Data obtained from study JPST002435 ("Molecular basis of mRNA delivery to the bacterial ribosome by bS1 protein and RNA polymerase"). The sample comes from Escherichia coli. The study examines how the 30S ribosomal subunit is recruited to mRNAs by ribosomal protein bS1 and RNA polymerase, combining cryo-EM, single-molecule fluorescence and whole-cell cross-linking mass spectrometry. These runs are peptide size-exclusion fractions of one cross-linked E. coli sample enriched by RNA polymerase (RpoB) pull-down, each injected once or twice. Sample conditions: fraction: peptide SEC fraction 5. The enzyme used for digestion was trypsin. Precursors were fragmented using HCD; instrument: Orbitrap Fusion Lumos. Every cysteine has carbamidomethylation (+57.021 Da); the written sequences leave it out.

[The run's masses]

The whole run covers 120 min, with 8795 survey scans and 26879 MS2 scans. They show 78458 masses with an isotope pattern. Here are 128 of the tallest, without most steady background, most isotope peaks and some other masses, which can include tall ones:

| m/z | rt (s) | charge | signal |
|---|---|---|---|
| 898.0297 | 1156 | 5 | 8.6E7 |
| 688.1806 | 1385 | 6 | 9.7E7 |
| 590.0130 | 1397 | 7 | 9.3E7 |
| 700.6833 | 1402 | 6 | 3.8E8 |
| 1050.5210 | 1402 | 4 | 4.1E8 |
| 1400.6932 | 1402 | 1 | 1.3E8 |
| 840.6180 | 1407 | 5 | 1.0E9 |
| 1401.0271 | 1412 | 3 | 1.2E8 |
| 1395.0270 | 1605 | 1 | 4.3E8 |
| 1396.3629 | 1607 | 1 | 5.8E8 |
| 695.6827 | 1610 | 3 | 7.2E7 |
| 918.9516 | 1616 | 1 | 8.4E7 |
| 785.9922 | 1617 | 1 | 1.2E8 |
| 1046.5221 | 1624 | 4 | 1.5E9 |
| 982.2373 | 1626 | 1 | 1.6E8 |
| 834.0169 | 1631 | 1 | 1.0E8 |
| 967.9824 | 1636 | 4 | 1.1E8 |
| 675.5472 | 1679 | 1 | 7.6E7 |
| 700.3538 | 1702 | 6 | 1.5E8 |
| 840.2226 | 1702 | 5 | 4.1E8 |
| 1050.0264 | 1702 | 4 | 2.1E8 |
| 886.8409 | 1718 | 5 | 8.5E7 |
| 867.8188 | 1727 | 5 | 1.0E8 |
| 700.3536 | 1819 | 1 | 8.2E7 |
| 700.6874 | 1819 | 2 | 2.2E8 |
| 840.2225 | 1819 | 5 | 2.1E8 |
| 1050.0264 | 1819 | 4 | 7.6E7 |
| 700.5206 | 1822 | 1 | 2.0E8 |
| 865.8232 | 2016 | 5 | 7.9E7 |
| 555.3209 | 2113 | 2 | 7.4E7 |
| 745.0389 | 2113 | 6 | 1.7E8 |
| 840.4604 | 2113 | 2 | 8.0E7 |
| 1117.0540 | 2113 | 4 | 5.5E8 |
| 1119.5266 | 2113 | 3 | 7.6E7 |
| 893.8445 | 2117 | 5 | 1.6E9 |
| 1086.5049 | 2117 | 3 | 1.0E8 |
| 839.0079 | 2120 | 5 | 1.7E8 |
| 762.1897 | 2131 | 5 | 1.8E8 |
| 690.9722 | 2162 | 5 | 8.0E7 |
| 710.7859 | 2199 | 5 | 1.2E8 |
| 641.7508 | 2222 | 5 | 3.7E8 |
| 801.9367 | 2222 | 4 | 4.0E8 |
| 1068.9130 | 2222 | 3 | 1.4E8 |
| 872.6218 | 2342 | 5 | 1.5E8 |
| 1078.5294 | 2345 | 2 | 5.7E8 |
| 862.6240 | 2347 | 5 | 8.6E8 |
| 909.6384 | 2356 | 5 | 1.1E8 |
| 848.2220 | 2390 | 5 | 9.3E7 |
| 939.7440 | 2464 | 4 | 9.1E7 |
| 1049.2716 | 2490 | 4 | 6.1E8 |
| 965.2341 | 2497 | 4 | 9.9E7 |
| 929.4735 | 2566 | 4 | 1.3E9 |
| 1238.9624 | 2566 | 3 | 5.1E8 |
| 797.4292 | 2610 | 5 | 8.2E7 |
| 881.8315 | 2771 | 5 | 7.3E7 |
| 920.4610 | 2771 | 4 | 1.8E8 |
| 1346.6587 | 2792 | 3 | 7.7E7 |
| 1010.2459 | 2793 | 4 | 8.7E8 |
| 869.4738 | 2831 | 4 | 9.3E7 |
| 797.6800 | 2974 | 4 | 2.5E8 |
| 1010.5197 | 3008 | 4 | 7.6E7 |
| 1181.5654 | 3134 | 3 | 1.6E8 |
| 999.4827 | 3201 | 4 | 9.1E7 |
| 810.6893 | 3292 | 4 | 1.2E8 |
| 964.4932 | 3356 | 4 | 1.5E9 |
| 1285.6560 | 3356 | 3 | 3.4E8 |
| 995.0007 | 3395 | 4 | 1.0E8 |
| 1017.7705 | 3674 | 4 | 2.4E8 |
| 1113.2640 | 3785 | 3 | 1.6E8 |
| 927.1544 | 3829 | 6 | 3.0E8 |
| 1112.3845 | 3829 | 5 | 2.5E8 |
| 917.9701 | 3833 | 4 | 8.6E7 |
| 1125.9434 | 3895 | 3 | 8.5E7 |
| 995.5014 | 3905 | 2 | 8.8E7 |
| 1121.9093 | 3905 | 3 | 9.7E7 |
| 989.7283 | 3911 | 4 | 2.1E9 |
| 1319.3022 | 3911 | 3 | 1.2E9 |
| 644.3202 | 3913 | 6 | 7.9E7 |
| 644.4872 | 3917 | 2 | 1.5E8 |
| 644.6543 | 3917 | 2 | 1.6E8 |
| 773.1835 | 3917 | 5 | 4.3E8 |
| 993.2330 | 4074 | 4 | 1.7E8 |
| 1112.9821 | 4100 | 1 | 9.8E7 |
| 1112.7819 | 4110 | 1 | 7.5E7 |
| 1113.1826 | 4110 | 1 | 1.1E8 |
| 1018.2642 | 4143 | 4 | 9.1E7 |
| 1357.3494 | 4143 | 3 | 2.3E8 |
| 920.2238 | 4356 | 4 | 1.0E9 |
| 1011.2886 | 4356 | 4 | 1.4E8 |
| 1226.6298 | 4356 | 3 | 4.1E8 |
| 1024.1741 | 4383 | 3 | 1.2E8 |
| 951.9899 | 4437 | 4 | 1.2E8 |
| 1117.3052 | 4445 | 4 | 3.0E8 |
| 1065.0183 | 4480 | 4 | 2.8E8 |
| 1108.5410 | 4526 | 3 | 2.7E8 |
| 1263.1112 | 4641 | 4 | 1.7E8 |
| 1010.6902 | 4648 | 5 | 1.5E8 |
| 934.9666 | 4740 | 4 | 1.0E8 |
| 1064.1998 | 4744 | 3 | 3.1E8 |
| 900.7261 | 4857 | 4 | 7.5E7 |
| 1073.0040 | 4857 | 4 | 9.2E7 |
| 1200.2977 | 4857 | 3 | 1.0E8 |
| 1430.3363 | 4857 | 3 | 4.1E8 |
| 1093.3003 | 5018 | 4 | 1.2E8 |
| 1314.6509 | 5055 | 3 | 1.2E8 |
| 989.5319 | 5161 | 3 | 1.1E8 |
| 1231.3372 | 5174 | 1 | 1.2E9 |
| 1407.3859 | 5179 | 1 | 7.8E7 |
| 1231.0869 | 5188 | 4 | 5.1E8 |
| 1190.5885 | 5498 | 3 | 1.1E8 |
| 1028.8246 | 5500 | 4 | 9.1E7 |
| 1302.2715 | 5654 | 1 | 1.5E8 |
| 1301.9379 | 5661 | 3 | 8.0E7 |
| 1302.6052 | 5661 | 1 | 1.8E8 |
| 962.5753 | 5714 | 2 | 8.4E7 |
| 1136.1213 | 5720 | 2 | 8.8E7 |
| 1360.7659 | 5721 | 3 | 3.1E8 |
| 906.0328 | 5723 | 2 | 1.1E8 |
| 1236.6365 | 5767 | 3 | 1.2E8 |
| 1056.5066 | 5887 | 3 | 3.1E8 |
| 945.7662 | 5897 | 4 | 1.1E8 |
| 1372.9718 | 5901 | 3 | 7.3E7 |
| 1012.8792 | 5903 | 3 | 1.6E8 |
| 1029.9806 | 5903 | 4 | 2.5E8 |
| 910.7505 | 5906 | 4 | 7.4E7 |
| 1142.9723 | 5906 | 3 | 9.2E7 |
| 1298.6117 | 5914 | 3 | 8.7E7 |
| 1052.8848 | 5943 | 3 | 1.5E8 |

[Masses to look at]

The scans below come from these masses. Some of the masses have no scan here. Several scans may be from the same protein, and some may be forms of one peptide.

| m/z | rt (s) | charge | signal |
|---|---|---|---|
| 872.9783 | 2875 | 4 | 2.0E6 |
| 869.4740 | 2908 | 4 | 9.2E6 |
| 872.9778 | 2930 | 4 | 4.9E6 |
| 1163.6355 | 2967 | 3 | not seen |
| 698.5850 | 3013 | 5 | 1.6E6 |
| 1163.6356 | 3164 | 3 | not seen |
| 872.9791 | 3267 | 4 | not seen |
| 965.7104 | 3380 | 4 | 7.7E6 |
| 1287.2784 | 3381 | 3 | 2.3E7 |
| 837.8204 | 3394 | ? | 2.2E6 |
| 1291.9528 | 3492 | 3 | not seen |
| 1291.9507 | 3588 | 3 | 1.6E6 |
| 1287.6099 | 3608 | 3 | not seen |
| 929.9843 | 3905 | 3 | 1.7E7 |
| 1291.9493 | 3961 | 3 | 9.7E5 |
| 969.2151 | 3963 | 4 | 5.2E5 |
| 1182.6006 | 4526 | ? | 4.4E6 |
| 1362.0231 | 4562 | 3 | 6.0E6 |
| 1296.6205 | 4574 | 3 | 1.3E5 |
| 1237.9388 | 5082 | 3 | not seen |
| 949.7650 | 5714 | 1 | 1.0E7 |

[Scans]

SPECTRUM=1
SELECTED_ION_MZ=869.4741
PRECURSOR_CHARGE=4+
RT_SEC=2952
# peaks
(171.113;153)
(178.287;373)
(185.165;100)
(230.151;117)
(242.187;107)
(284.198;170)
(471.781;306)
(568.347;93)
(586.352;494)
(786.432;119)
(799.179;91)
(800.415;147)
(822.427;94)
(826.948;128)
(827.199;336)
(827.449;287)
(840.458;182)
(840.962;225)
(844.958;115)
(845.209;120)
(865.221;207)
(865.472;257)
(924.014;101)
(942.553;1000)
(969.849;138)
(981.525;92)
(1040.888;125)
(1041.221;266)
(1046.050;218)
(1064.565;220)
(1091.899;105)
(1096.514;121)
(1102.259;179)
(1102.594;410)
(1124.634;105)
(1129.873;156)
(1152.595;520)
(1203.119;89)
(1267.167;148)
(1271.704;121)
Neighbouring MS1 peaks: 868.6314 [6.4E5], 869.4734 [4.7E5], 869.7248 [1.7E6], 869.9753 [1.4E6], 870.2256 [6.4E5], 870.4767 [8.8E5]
Peak assignments: y8 (942.553), b21^2+ (1152.595), y10^2+ (586.352), y19^2+ (1102.594), y29^4+ iso1 (827.199), y8^2+ (471.781), y29^4+ iso2 (827.449), y27^3+ iso1 (1041.221), precursor-NH3^4+ iso1 (865.472), y28^3+ (1064.565), y18^2+ (1046.050), precursor-NH3^4+ (865.221), y29^3+ (1102.259), b3 (284.198), b2 (171.113), b23^2+ (1267.167), y25^3+ (969.849), y29^4+ (826.948), y27^3+ (1040.888), b12 (1271.704), y14^2+ (786.432), internal-TK (230.151), y2-H2O (242.187), b11 (1124.634), y16^2+ (924.014), b6 (568.347), y17^2+ (981.525), b22^2+ (1203.119)
Putative IDs:
1. VAIANVLKEEGFIEDFKVEGDTKPELELTLK, probable

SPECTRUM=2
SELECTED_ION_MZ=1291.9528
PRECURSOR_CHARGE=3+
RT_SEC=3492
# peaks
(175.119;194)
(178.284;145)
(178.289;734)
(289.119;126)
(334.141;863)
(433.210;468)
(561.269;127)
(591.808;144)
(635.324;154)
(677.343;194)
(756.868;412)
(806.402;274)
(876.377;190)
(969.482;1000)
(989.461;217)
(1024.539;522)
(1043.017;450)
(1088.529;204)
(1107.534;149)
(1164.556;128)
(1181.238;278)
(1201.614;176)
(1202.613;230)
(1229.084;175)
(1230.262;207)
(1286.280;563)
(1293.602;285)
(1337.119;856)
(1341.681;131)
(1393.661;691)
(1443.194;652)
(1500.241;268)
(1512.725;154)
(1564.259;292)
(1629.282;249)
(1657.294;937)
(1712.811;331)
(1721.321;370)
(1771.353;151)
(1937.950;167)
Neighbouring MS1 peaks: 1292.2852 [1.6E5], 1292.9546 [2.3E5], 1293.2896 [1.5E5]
Peak assignments: no ion series assigned
Putative IDs: no reliable match

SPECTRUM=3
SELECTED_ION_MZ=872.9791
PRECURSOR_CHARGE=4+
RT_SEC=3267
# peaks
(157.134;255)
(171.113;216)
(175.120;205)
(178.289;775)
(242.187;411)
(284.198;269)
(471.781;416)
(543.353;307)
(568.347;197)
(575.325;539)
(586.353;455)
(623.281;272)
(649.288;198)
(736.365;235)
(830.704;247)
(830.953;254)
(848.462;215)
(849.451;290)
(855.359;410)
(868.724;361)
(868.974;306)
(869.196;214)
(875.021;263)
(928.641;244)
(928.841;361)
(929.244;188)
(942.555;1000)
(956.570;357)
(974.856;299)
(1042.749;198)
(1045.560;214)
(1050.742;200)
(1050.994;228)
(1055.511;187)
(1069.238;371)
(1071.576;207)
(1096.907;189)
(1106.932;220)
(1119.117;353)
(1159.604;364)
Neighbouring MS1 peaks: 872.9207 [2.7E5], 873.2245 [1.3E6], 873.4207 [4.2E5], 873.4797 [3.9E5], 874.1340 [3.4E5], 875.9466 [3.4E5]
Peak assignments: y8 (942.555), y10^2+ (586.353), y8^2+ (471.781), y2-H2O (242.187), y28^3+ (1069.238), b21^2+ (1159.604), precursor-NH3^4+ (868.724), precursor-NH3^4+ iso1 (868.974), b3 (284.198), y29^3+ (1106.932), b2 (171.113), y27^3+ (1045.560), b6 (568.347)
Putative IDs:
1. VAIANVLKEE(me)GFIEDFKVEGDTKPELELTLK, outside chance
2. VAIANVLKEEGFIE(me)DFKVEGDTKPELELTLK, outside chance
3. VAIANVLKE(me)EGFIEDFKVEGDTKPELELTLK, outside chance
4. VAIANVLKEEGFIEDFKVE(me)GDTKPELELTLK, outside chance
Positional isomers that this scan does not fully resolve.

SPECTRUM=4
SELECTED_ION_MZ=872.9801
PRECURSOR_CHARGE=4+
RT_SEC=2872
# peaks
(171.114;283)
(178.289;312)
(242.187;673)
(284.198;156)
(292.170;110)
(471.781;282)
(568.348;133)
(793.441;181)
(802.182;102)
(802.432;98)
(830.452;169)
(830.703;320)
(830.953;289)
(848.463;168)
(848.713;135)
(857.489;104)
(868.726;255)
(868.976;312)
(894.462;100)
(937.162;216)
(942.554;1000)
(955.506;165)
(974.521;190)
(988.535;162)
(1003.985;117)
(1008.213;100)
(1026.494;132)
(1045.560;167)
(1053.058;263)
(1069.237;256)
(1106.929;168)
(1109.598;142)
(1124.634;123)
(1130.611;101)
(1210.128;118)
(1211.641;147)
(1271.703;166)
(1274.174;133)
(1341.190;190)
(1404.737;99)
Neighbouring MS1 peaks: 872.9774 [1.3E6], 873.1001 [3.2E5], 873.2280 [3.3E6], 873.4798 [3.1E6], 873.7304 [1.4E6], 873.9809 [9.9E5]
Peak assignments: no ion series assigned
Putative IDs: none found

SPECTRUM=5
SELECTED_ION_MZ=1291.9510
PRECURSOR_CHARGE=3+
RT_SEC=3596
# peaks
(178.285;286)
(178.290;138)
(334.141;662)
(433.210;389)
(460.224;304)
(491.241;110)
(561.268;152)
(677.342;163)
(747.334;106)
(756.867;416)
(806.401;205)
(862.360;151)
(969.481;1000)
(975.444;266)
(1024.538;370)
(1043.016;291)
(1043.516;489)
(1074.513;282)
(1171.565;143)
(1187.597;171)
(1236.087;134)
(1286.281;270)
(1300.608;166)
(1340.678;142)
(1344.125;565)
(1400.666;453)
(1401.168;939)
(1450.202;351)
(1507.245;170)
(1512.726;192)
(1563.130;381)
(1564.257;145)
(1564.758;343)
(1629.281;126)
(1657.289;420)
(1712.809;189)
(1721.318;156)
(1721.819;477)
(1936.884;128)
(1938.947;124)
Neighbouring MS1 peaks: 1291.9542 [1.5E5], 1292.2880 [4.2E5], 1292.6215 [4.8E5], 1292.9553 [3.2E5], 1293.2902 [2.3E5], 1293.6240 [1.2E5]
Peak assignments: y19^2+ (969.481), y26^2+ iso1 (1401.168), b3 (334.141), y25^2+ (1344.125), y20^2+ iso1 (1043.516), y32^2+ iso1 (1721.819), y26^2+ (1400.666), y31^2+ (1657.289), y15^2+ (756.867), b4 (433.210), y9 (1024.538), y27^2+ (1450.202), y29^2+ iso1 (1564.758), y20^2+ (1043.016), b10 (1074.513), precursor-NH3^3+ (1286.281), b9 (975.444), y16^2+ (806.401), y15 (1512.726), y32-NH3^2+ (1712.809), b11 (1187.597), y24^2+ (1300.608), y6 (677.342), y32^2+ (1721.318), b5 (561.268), b8 (862.360), y29^2+ (1564.257), y22^2+ (1171.565), y13 (1340.678), y23^2+ (1236.087), b17 (1936.884), y4 (491.241), b7 (747.334)
Putative IDs:
1. DAFVQGEDIVLSEENE(me)FPTQVGDASGTPHLSVGCVR, favoured
2. DAFVQGEDIVLSEE(me)NEFPTQVGDASGTPHLSVGCVR, outside chance
Positional isomers that this scan does not fully resolve.

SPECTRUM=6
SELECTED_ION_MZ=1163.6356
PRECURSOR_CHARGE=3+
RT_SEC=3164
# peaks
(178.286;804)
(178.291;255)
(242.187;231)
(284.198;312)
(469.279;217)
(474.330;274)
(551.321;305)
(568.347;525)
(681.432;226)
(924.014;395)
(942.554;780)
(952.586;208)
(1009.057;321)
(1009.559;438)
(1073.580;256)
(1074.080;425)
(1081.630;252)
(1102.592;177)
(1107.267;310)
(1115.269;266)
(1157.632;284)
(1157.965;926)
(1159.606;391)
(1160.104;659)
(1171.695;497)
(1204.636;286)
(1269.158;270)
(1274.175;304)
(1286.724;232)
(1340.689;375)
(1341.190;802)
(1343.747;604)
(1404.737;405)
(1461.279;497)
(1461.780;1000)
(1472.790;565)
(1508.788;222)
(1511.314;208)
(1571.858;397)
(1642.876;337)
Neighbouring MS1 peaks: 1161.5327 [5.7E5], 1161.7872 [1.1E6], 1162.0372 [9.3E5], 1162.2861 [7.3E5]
Against scan 1, the neutral mass is about 14.02 Da heavier. The peaks in common include that scan's b3, b6, y8, y16^2+ and y19^2+. Shifted by that mass, divided by the ion's charge: that scan's b21^2+ to 1159.606, b23^2+ to 1274.175.
Peak assignments: y25^2+ iso1 (1461.780), precursor-NH3^3+ (1157.965), y23^2+ iso1 (1341.190), y8 (942.554), b21^2+ iso1 (1160.104), y12 (1343.747), y13 (1472.790), b6 (568.347), y25^2+ (1461.279), y10 (1171.695), b18^2+ iso1 (1009.559), b19^2+ iso1 (1074.080), y24^2+ (1404.737), y14 (1571.858), y16^2+ (924.014), b21^2+ (1159.606), y23^2+ (1340.689), b15 (1642.876), b18^2+ (1009.057), b3 (284.198), b6-NH3 (551.321), b23^2+ (1274.175), y21^2+ (1204.636), precursor-H2O^3+ (1157.632), y4 (474.330), y22^2+ (1269.158), b19^2+ (1073.580), b10 (1081.630), y11 (1286.724), y2-H2O (242.187), b7 (681.432), b5 (469.279), b9 (952.586), y19^2+ (1102.592)
Putative IDs:
1. VAIANVLKE(me)EGFIEDFKVEGDTKPELELTLK, probable

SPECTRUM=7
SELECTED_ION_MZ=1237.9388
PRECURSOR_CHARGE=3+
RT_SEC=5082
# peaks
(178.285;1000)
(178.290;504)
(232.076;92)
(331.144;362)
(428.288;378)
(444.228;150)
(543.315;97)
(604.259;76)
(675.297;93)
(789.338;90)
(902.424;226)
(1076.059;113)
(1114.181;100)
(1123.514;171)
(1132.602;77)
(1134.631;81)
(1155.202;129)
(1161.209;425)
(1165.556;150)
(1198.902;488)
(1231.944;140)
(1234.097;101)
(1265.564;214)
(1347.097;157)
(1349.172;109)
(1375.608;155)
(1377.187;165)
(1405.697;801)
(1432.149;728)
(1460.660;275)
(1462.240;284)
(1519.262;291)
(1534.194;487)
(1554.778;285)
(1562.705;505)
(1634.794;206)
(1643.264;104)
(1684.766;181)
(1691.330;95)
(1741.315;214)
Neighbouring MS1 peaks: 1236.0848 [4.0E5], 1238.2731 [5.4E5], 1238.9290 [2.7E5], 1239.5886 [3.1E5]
Peak assignments: y29^2+ (1405.697), y4 (428.288), b3 (331.144), y31^2+ (1519.262), y32^2+ (1554.778), y30^2+ (1462.240), b8 (902.424), y33^2+ (1634.794), y28^2+ (1377.187), b4 (444.228), precursor-H2O^3+ (1231.944), y22^2+ (1076.059), y5 (543.315), y34^2+ (1691.330), b6 (675.297), b2 (232.076), b7 (789.338), y11 (1134.631), y23^2+ (1132.602), b5 (604.259)
Putative IDs:
1. CAVLCANLGGDTDTIGAMATAICGALHGVNAIDPALK, probable

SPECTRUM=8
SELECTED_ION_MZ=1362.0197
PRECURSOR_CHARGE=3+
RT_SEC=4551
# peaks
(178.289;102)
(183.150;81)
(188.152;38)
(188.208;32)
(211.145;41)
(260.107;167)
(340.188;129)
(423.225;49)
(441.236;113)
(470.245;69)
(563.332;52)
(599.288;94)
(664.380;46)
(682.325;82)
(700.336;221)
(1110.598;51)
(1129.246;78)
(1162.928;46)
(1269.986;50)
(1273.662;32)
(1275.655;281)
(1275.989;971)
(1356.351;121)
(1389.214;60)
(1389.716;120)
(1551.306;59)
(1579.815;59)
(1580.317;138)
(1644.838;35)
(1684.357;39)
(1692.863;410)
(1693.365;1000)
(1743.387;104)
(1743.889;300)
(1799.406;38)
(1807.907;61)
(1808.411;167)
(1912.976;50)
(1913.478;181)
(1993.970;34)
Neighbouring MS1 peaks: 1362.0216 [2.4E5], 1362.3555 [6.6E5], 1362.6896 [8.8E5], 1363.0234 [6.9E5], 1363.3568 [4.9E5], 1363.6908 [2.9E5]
Peak assignments: no ion series assigned
Putative IDs: no peptide assigned

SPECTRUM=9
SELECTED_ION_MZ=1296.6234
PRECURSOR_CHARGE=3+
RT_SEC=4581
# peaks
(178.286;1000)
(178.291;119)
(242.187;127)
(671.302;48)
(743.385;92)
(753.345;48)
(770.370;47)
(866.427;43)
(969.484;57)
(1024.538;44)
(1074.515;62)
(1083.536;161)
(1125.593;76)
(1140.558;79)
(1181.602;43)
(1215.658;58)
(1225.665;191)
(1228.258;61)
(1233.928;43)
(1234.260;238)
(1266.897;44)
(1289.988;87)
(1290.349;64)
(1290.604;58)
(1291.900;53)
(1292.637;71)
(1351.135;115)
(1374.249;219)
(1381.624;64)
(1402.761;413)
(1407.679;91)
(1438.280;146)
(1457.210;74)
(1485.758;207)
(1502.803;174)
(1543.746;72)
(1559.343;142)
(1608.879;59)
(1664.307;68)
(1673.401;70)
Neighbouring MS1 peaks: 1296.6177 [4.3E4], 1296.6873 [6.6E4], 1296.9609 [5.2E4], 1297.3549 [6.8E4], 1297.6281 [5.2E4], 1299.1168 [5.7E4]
Peak assignments: y25^2+ (1351.135), y26^2+ (1407.679), y10 (1125.593), y27^2+ (1457.210), y31^2+ (1664.307), b10 (1074.515), y19^2+ (969.484), y9 (1024.538)
Putative IDs:
1. DAFVQGEDIVLSE(me)E(me)NEFPTQVGDASGTPHLSVGCVR, outside chance
2. DAFVQGEDIVLSE(me)ENE(me)FPTQVGDASGTPHLSVGCVR, outside chance
3. DAFVQGEDIVLSEE(me)NE(me)FPTQVGDASGTPHLSVGCVR, outside chance
Positional isomers that this scan does not fully resolve.

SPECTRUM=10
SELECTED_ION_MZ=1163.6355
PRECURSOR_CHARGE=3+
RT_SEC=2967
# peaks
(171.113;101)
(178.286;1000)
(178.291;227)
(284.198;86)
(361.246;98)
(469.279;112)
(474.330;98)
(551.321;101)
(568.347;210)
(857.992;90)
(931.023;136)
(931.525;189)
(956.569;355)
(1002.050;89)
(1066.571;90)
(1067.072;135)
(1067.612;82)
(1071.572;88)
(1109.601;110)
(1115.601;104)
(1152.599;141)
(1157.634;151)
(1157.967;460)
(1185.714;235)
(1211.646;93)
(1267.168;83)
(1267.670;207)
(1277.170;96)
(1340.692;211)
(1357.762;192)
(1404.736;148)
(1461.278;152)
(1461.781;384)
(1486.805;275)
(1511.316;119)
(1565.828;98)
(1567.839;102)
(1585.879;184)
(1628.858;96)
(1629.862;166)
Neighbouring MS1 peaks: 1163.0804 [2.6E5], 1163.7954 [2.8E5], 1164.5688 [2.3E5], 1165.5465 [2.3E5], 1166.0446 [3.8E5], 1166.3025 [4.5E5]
Peak assignments: precursor-NH3^3+ (1157.967), y25^2+ iso1 (1461.781), y8 (956.569), y13 (1486.805), y10 (1185.714), y23^2+ (1340.692), b6 (568.347), b23^2+ iso1 (1267.670), y12 (1357.762), y16^2+ iso1 (931.525), y14 (1585.879), b15 iso1 (1629.862), y25^2+ (1461.278), precursor-H2O^3+ (1157.634), y24^2+ (1404.736), b21^2+ (1152.599), y16^2+ (931.023), b19^2+ iso1 (1067.072), b5 (469.279), y19^2+ (1109.601), y27^2+ (1567.839), b2 (171.113), b6-NH3 (551.321), y3 (361.246), y4 (474.330), b15 (1628.858), y21^2+ (1211.646), b19^2+ (1066.571), b18^2+ (1002.050), b3 (284.198), b23^2+ (1267.168), b10 (1067.612)
Putative IDs:
1. VAIANVLKEEGFIEDFKVEGDTKPE(me)LELTLK, uncertain
2. VAIANVLKEEGFIEDFKVEGDTKPELE(me)LTLK, uncertain
Positional isomers that this scan does not fully resolve.

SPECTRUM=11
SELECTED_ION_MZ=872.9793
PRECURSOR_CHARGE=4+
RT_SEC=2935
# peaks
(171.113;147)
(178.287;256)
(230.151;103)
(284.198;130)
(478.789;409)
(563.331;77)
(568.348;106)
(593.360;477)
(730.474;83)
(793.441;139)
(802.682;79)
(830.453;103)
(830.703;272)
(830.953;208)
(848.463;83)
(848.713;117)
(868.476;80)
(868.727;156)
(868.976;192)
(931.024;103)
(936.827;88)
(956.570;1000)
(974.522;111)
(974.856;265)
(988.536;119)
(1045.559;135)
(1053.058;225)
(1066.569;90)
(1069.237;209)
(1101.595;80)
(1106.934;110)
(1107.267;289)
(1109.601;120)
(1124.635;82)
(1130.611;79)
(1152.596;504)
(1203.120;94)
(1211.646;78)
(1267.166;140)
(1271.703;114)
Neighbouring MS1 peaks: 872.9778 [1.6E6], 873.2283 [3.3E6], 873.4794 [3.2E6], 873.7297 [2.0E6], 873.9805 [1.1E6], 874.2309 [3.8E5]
Relative to scan 1, the neutral mass is about 14.02 Da heavier. Recurring here: scan 1's b2, b3, b6, b11, b12, b21^2+, b22^2+ and b23^2+. Shifted by that mass, divided by the ion's charge: scan 1's y8 to 956.570, y8^2+ to 478.789, y10^2+ to 593.360, y14^2+ to 793.441, y16^2+ to 931.024.
Peak assignments: y8 (956.570), b21^2+ (1152.596), y10^2+ (593.360), y8^2+ (478.789), y29^3+ iso1 (1107.267), y29^4+ iso1 (830.703), y25^3+ iso1 (974.856), y18^2+ (1053.058), y28^3+ (1069.237), y29^4+ iso2 (830.953), precursor-NH3^4+ iso1 (868.976), precursor-NH3^4+ (868.727), b2 (171.113), b23^2+ (1267.166), y14^2+ (793.441), y27^3+ (1045.559), b3 (284.198), y19^2+ (1109.601), y17^2+ (988.536), b12 (1271.703), y25^3+ (974.522), y29^3+ (1106.934), b6 (568.348), internal-TK (230.151), y16^2+ (931.024), y29^4+ (830.453), b22^2+ (1203.120), b19^2+ (1066.569), y24^3+ (936.827), y6 (730.474), b11 (1124.635), precursor-H2O^4+ (868.476), y30^3+ (1130.611), y21^2+ (1211.646)
Putative IDs:
1. VAIANVLKEEGFIEDFKVEGDTKPELE(me)LTLK, favoured

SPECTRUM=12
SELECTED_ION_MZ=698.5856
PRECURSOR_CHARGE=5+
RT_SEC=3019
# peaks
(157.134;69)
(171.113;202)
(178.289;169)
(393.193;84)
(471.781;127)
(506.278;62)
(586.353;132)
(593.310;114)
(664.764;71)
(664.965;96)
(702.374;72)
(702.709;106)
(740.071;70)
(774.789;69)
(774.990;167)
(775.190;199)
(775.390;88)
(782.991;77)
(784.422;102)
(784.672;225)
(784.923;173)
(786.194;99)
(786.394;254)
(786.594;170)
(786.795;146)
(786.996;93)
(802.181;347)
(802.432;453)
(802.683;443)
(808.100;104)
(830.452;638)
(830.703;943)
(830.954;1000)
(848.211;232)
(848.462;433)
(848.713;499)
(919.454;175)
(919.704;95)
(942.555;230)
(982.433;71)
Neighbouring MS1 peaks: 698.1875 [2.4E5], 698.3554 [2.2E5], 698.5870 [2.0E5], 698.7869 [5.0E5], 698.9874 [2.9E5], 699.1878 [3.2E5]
Peak assignments: y8 (942.555), b2 (171.113), y10^2+ (586.353), y8^2+ (471.781), y20^3+ (784.422)
Putative IDs:
1. VAIANVLKE(me)EGFIEDFKVEGDTKPELELTLK, outside chance
2. VAIANVLKEE(me)GFIEDFKVEGDTKPELELTLK, outside chance
3. VAIANVLKEEGFIE(me)DFKVEGDTKPELELTLK, outside chance
4. VAIANVLKEEGFIEDFKVE(me)GDTKPELELTLK, outside chance
Positional isomers that this scan does not fully resolve.

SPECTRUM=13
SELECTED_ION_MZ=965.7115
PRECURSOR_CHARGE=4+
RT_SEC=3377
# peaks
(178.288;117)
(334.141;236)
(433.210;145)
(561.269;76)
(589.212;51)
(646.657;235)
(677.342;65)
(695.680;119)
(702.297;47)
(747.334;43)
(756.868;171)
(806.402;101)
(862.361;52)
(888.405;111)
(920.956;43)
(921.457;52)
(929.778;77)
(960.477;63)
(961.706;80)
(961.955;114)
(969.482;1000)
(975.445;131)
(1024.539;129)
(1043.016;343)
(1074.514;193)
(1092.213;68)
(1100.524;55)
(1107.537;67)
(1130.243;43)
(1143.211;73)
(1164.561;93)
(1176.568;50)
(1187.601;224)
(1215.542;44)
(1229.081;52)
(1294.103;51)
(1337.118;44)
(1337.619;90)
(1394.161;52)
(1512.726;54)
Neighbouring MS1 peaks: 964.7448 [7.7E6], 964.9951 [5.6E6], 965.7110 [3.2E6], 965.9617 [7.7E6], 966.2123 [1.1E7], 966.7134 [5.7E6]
Peak assignments: y19^2+ (969.482), y20^2+ (1043.016), b3 (334.141), y19^3+ (646.657), b11 (1187.601), b10 (1074.514), y15^2+ (756.868), b4 (433.210), b9 (975.445), y9 (1024.539), y20^3+ (695.680), y16^2+ (806.402), y22^2+ (1164.561), y25^2+ iso1 (1337.619), b5 (561.269), y32^3+ (1143.211), y21^2+ (1107.537), y6 (677.342), y19-H2O^2+ (960.477), y31^3+ (1100.524), y15 (1512.726), y18^2+ iso1 (921.457), y23^2+ (1229.081), b8 (862.361), y25^2+ (1337.118), b7 (747.334), y18^2+ (920.956)
Putative IDs:
1. DAFVQGEDIVLSEENEFPTQVGDASGTPHLSVGCVR, secure

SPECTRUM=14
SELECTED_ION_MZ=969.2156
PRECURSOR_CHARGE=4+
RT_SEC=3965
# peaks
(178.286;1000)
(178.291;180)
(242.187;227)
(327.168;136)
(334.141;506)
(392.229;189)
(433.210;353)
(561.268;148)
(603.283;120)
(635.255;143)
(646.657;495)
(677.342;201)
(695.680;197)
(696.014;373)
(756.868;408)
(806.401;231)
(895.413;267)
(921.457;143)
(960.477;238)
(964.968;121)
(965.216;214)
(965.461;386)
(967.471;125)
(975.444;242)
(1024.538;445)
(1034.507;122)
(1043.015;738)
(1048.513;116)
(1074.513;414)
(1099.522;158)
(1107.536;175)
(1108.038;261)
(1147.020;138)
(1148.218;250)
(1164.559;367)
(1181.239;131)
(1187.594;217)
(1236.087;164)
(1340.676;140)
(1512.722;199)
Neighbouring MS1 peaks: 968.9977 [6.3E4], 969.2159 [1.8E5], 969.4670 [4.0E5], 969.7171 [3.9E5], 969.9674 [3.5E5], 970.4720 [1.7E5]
Peak assignments: y20^2+ (1043.015), b3 (334.141), y19^3+ (646.657), y9 (1024.538), b10 (1074.513), y15^2+ (756.868), y20^3+ iso1 (696.014), y22^2+ (1164.559), b4 (433.210), y21^2+ iso1 (1108.038), b9 (975.444), y19-H2O^2+ (960.477), y16^2+ (806.401), b11 (1187.594), y6 (677.342), y15 (1512.722), y20^3+ (695.680), y21^2+ (1107.536), y23^2+ (1236.087), b5 (561.268), y13 (1340.676), internal-PTQ (327.168), y20-NH3^2+ (1034.507)
Putative IDs:
1. DAFVQGEDIVLSEE(me)NEFPTQVGDASGTPHLSVGCVR, outside chance
2. DAFVQGEDIVLSE(me)ENEFPTQVGDASGTPHLSVGCVR, outside chance
Positional isomers that this scan does not fully resolve.

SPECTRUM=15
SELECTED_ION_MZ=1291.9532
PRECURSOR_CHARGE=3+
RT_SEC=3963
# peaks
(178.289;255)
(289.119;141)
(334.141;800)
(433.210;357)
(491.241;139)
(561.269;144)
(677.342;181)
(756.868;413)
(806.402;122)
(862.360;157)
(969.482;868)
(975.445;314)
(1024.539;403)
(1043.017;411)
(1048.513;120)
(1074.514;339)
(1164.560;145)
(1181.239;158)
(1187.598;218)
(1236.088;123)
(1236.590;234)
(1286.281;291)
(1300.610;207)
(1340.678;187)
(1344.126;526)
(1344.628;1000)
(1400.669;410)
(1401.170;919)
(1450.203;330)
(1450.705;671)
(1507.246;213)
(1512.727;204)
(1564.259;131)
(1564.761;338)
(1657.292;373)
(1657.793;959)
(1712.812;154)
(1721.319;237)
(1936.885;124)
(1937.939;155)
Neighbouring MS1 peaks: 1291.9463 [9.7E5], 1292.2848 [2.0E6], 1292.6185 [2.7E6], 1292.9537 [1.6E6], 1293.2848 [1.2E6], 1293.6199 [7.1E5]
Relative to scan 13, this peptide measures about 14.02 Da heavier. Recurring here: that scan's y6, y9, y15, y15^2+, y16^2+, y19^2+, y20^2+ and y22^2+. Moved by the same mass, divided by the ion's charge: scan 13's y23^2+ to 1236.088, y25^2+ to 1344.126.
Peak assignments: y25^2+ iso1 (1344.628), y31^2+ iso1 (1657.793), y26^2+ iso1 (1401.170), y19^2+ (969.482), b3 (334.141), y27^2+ iso1 (1450.705), y25^2+ (1344.126), y15^2+ (756.868), y20^2+ (1043.017), y26^2+ (1400.669), y9 (1024.539), y31^2+ (1657.292), b4 (433.210), b10 (1074.514), y29^2+ iso1 (1564.761), y27^2+ (1450.203), b9 (975.445), precursor-NH3^3+ (1286.281), y32^2+ (1721.319), y23^2+ iso1 (1236.590), b11 (1187.598), y24^2+ (1300.610), y15 (1512.727), y13 (1340.678), y6 (677.342), b8 (862.360), y32-NH3^2+ (1712.812), y22^2+ (1164.560), b5 (561.269), y4 (491.241), y29^2+ (1564.259), b17 (1936.885), y23^2+ (1236.088), y16^2+ (806.402)
Putative IDs:
1. DAFVQGEDIVLSEE(me)NEFPTQVGDASGTPHLSVGCVR, favoured
2. DAFVQGEDIVLSE(me)ENEFPTQVGDASGTPHLSVGCVR, outside chance
3. DAFVQGEDIVLSEENE(me)FPTQVGDASGTPHLSVGCVR, outside chance
Positional isomers that this scan does not fully resolve.

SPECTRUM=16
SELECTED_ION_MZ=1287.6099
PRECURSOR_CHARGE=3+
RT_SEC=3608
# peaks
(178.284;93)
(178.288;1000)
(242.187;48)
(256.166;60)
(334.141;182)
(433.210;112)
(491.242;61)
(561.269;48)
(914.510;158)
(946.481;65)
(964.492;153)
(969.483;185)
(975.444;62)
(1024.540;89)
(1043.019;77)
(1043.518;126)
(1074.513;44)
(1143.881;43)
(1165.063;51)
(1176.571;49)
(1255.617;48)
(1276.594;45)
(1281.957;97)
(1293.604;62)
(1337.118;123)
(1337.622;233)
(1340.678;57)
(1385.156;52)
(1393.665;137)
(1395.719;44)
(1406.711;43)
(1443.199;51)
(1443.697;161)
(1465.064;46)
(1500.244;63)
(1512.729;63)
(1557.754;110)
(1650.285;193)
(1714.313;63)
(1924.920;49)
Peak assignments: y25^2+ iso1 (1337.622), y31^2+ (1650.285), y19^2+ (969.483), b3 (334.141), y27^2+ iso1 (1443.697), y26^2+ (1393.665), y20^2+ iso1 (1043.518), y25^2+ (1337.118), b4 (433.210), y9 (1024.540), y20^2+ (1043.019), y32^2+ (1714.313), y15 (1512.729), y24^2+ (1293.604), b9 (975.444), y4 (491.242), y13 (1340.678), y26-NH3^2+ (1385.156), y27^2+ (1443.199), b5 (561.269), b10 (1074.513)
Putative IDs:
1. DAFVQGEDIVLSEENEFPTQVGDASGTPHLSVGCVR at M+1, probable

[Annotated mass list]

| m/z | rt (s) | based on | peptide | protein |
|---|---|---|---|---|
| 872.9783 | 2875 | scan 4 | not assigned | - |
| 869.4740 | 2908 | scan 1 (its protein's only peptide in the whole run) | VAIANVLKEEGFIEDFKVEGDTKPELELTLK | rpsH (rests on one peptide) |
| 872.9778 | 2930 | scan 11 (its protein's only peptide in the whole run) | VAIANVLKEEGFIEDFKVEGDTKPELE(me)LTLK (uncertain) | rpsH, if the peptide is right (rests on one peptide) |
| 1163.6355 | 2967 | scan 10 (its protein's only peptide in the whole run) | VAIANVLKEEGFIEDFKVEGDTKPE(me)LELTLK (site uncertain) | rpsH (rests on one peptide) |
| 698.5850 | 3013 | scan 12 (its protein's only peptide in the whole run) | VAIANVLKE(me)EGFIEDFKVEGDTKPELELTLK (only a guess) | rpsH, if the peptide is right (rests on one peptide) |
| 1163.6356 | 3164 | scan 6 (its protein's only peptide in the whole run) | VAIANVLKE(me)EGFIEDFKVEGDTKPELELTLK | rpsH (rests on one peptide) |
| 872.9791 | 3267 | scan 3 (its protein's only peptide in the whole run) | VAIANVLKEE(me)GFIEDFKVEGDTKPELELTLK (only a guess) | rpsH, if the peptide is right (rests on one peptide) |
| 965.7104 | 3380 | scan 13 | DAFVQGEDIVLSEENEFPTQVGDASGTPHLSVGCVR | usg |
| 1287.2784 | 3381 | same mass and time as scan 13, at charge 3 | DAFVQGEDIVLSEENEFPTQVGDASGTPHLSVGCVR | usg |
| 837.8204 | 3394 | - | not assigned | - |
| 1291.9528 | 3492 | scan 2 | not assigned | - |
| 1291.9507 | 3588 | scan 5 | DAFVQGEDIVLSEENE(me)FPTQVGDASGTPHLSVGCVR (site uncertain) | usg |
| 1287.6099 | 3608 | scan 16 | DAFVQGEDIVLSEENEFPTQVGDASGTPHLSVGCVR at M+1 | usg |
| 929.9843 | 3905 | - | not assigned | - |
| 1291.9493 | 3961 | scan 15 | DAFVQGEDIVLSEE(me)NEFPTQVGDASGTPHLSVGCVR (site uncertain) | usg |
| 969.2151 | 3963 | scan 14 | DAFVQGEDIVLSEE(me)NEFPTQVGDASGTPHLSVGCVR (only a guess) | usg, if the peptide is right |
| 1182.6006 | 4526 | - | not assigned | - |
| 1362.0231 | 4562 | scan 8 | not assigned | - |
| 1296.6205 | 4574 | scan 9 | DAFVQGEDIVLSE(me)E(me)NEFPTQVGDASGTPHLSVGCVR (only a guess) | usg, if the peptide is right |
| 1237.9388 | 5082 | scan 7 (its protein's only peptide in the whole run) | CAVLCANLGGDTDTIGAMATAICGALHGVNAIDPALK | yegU (rests on one peptide) |
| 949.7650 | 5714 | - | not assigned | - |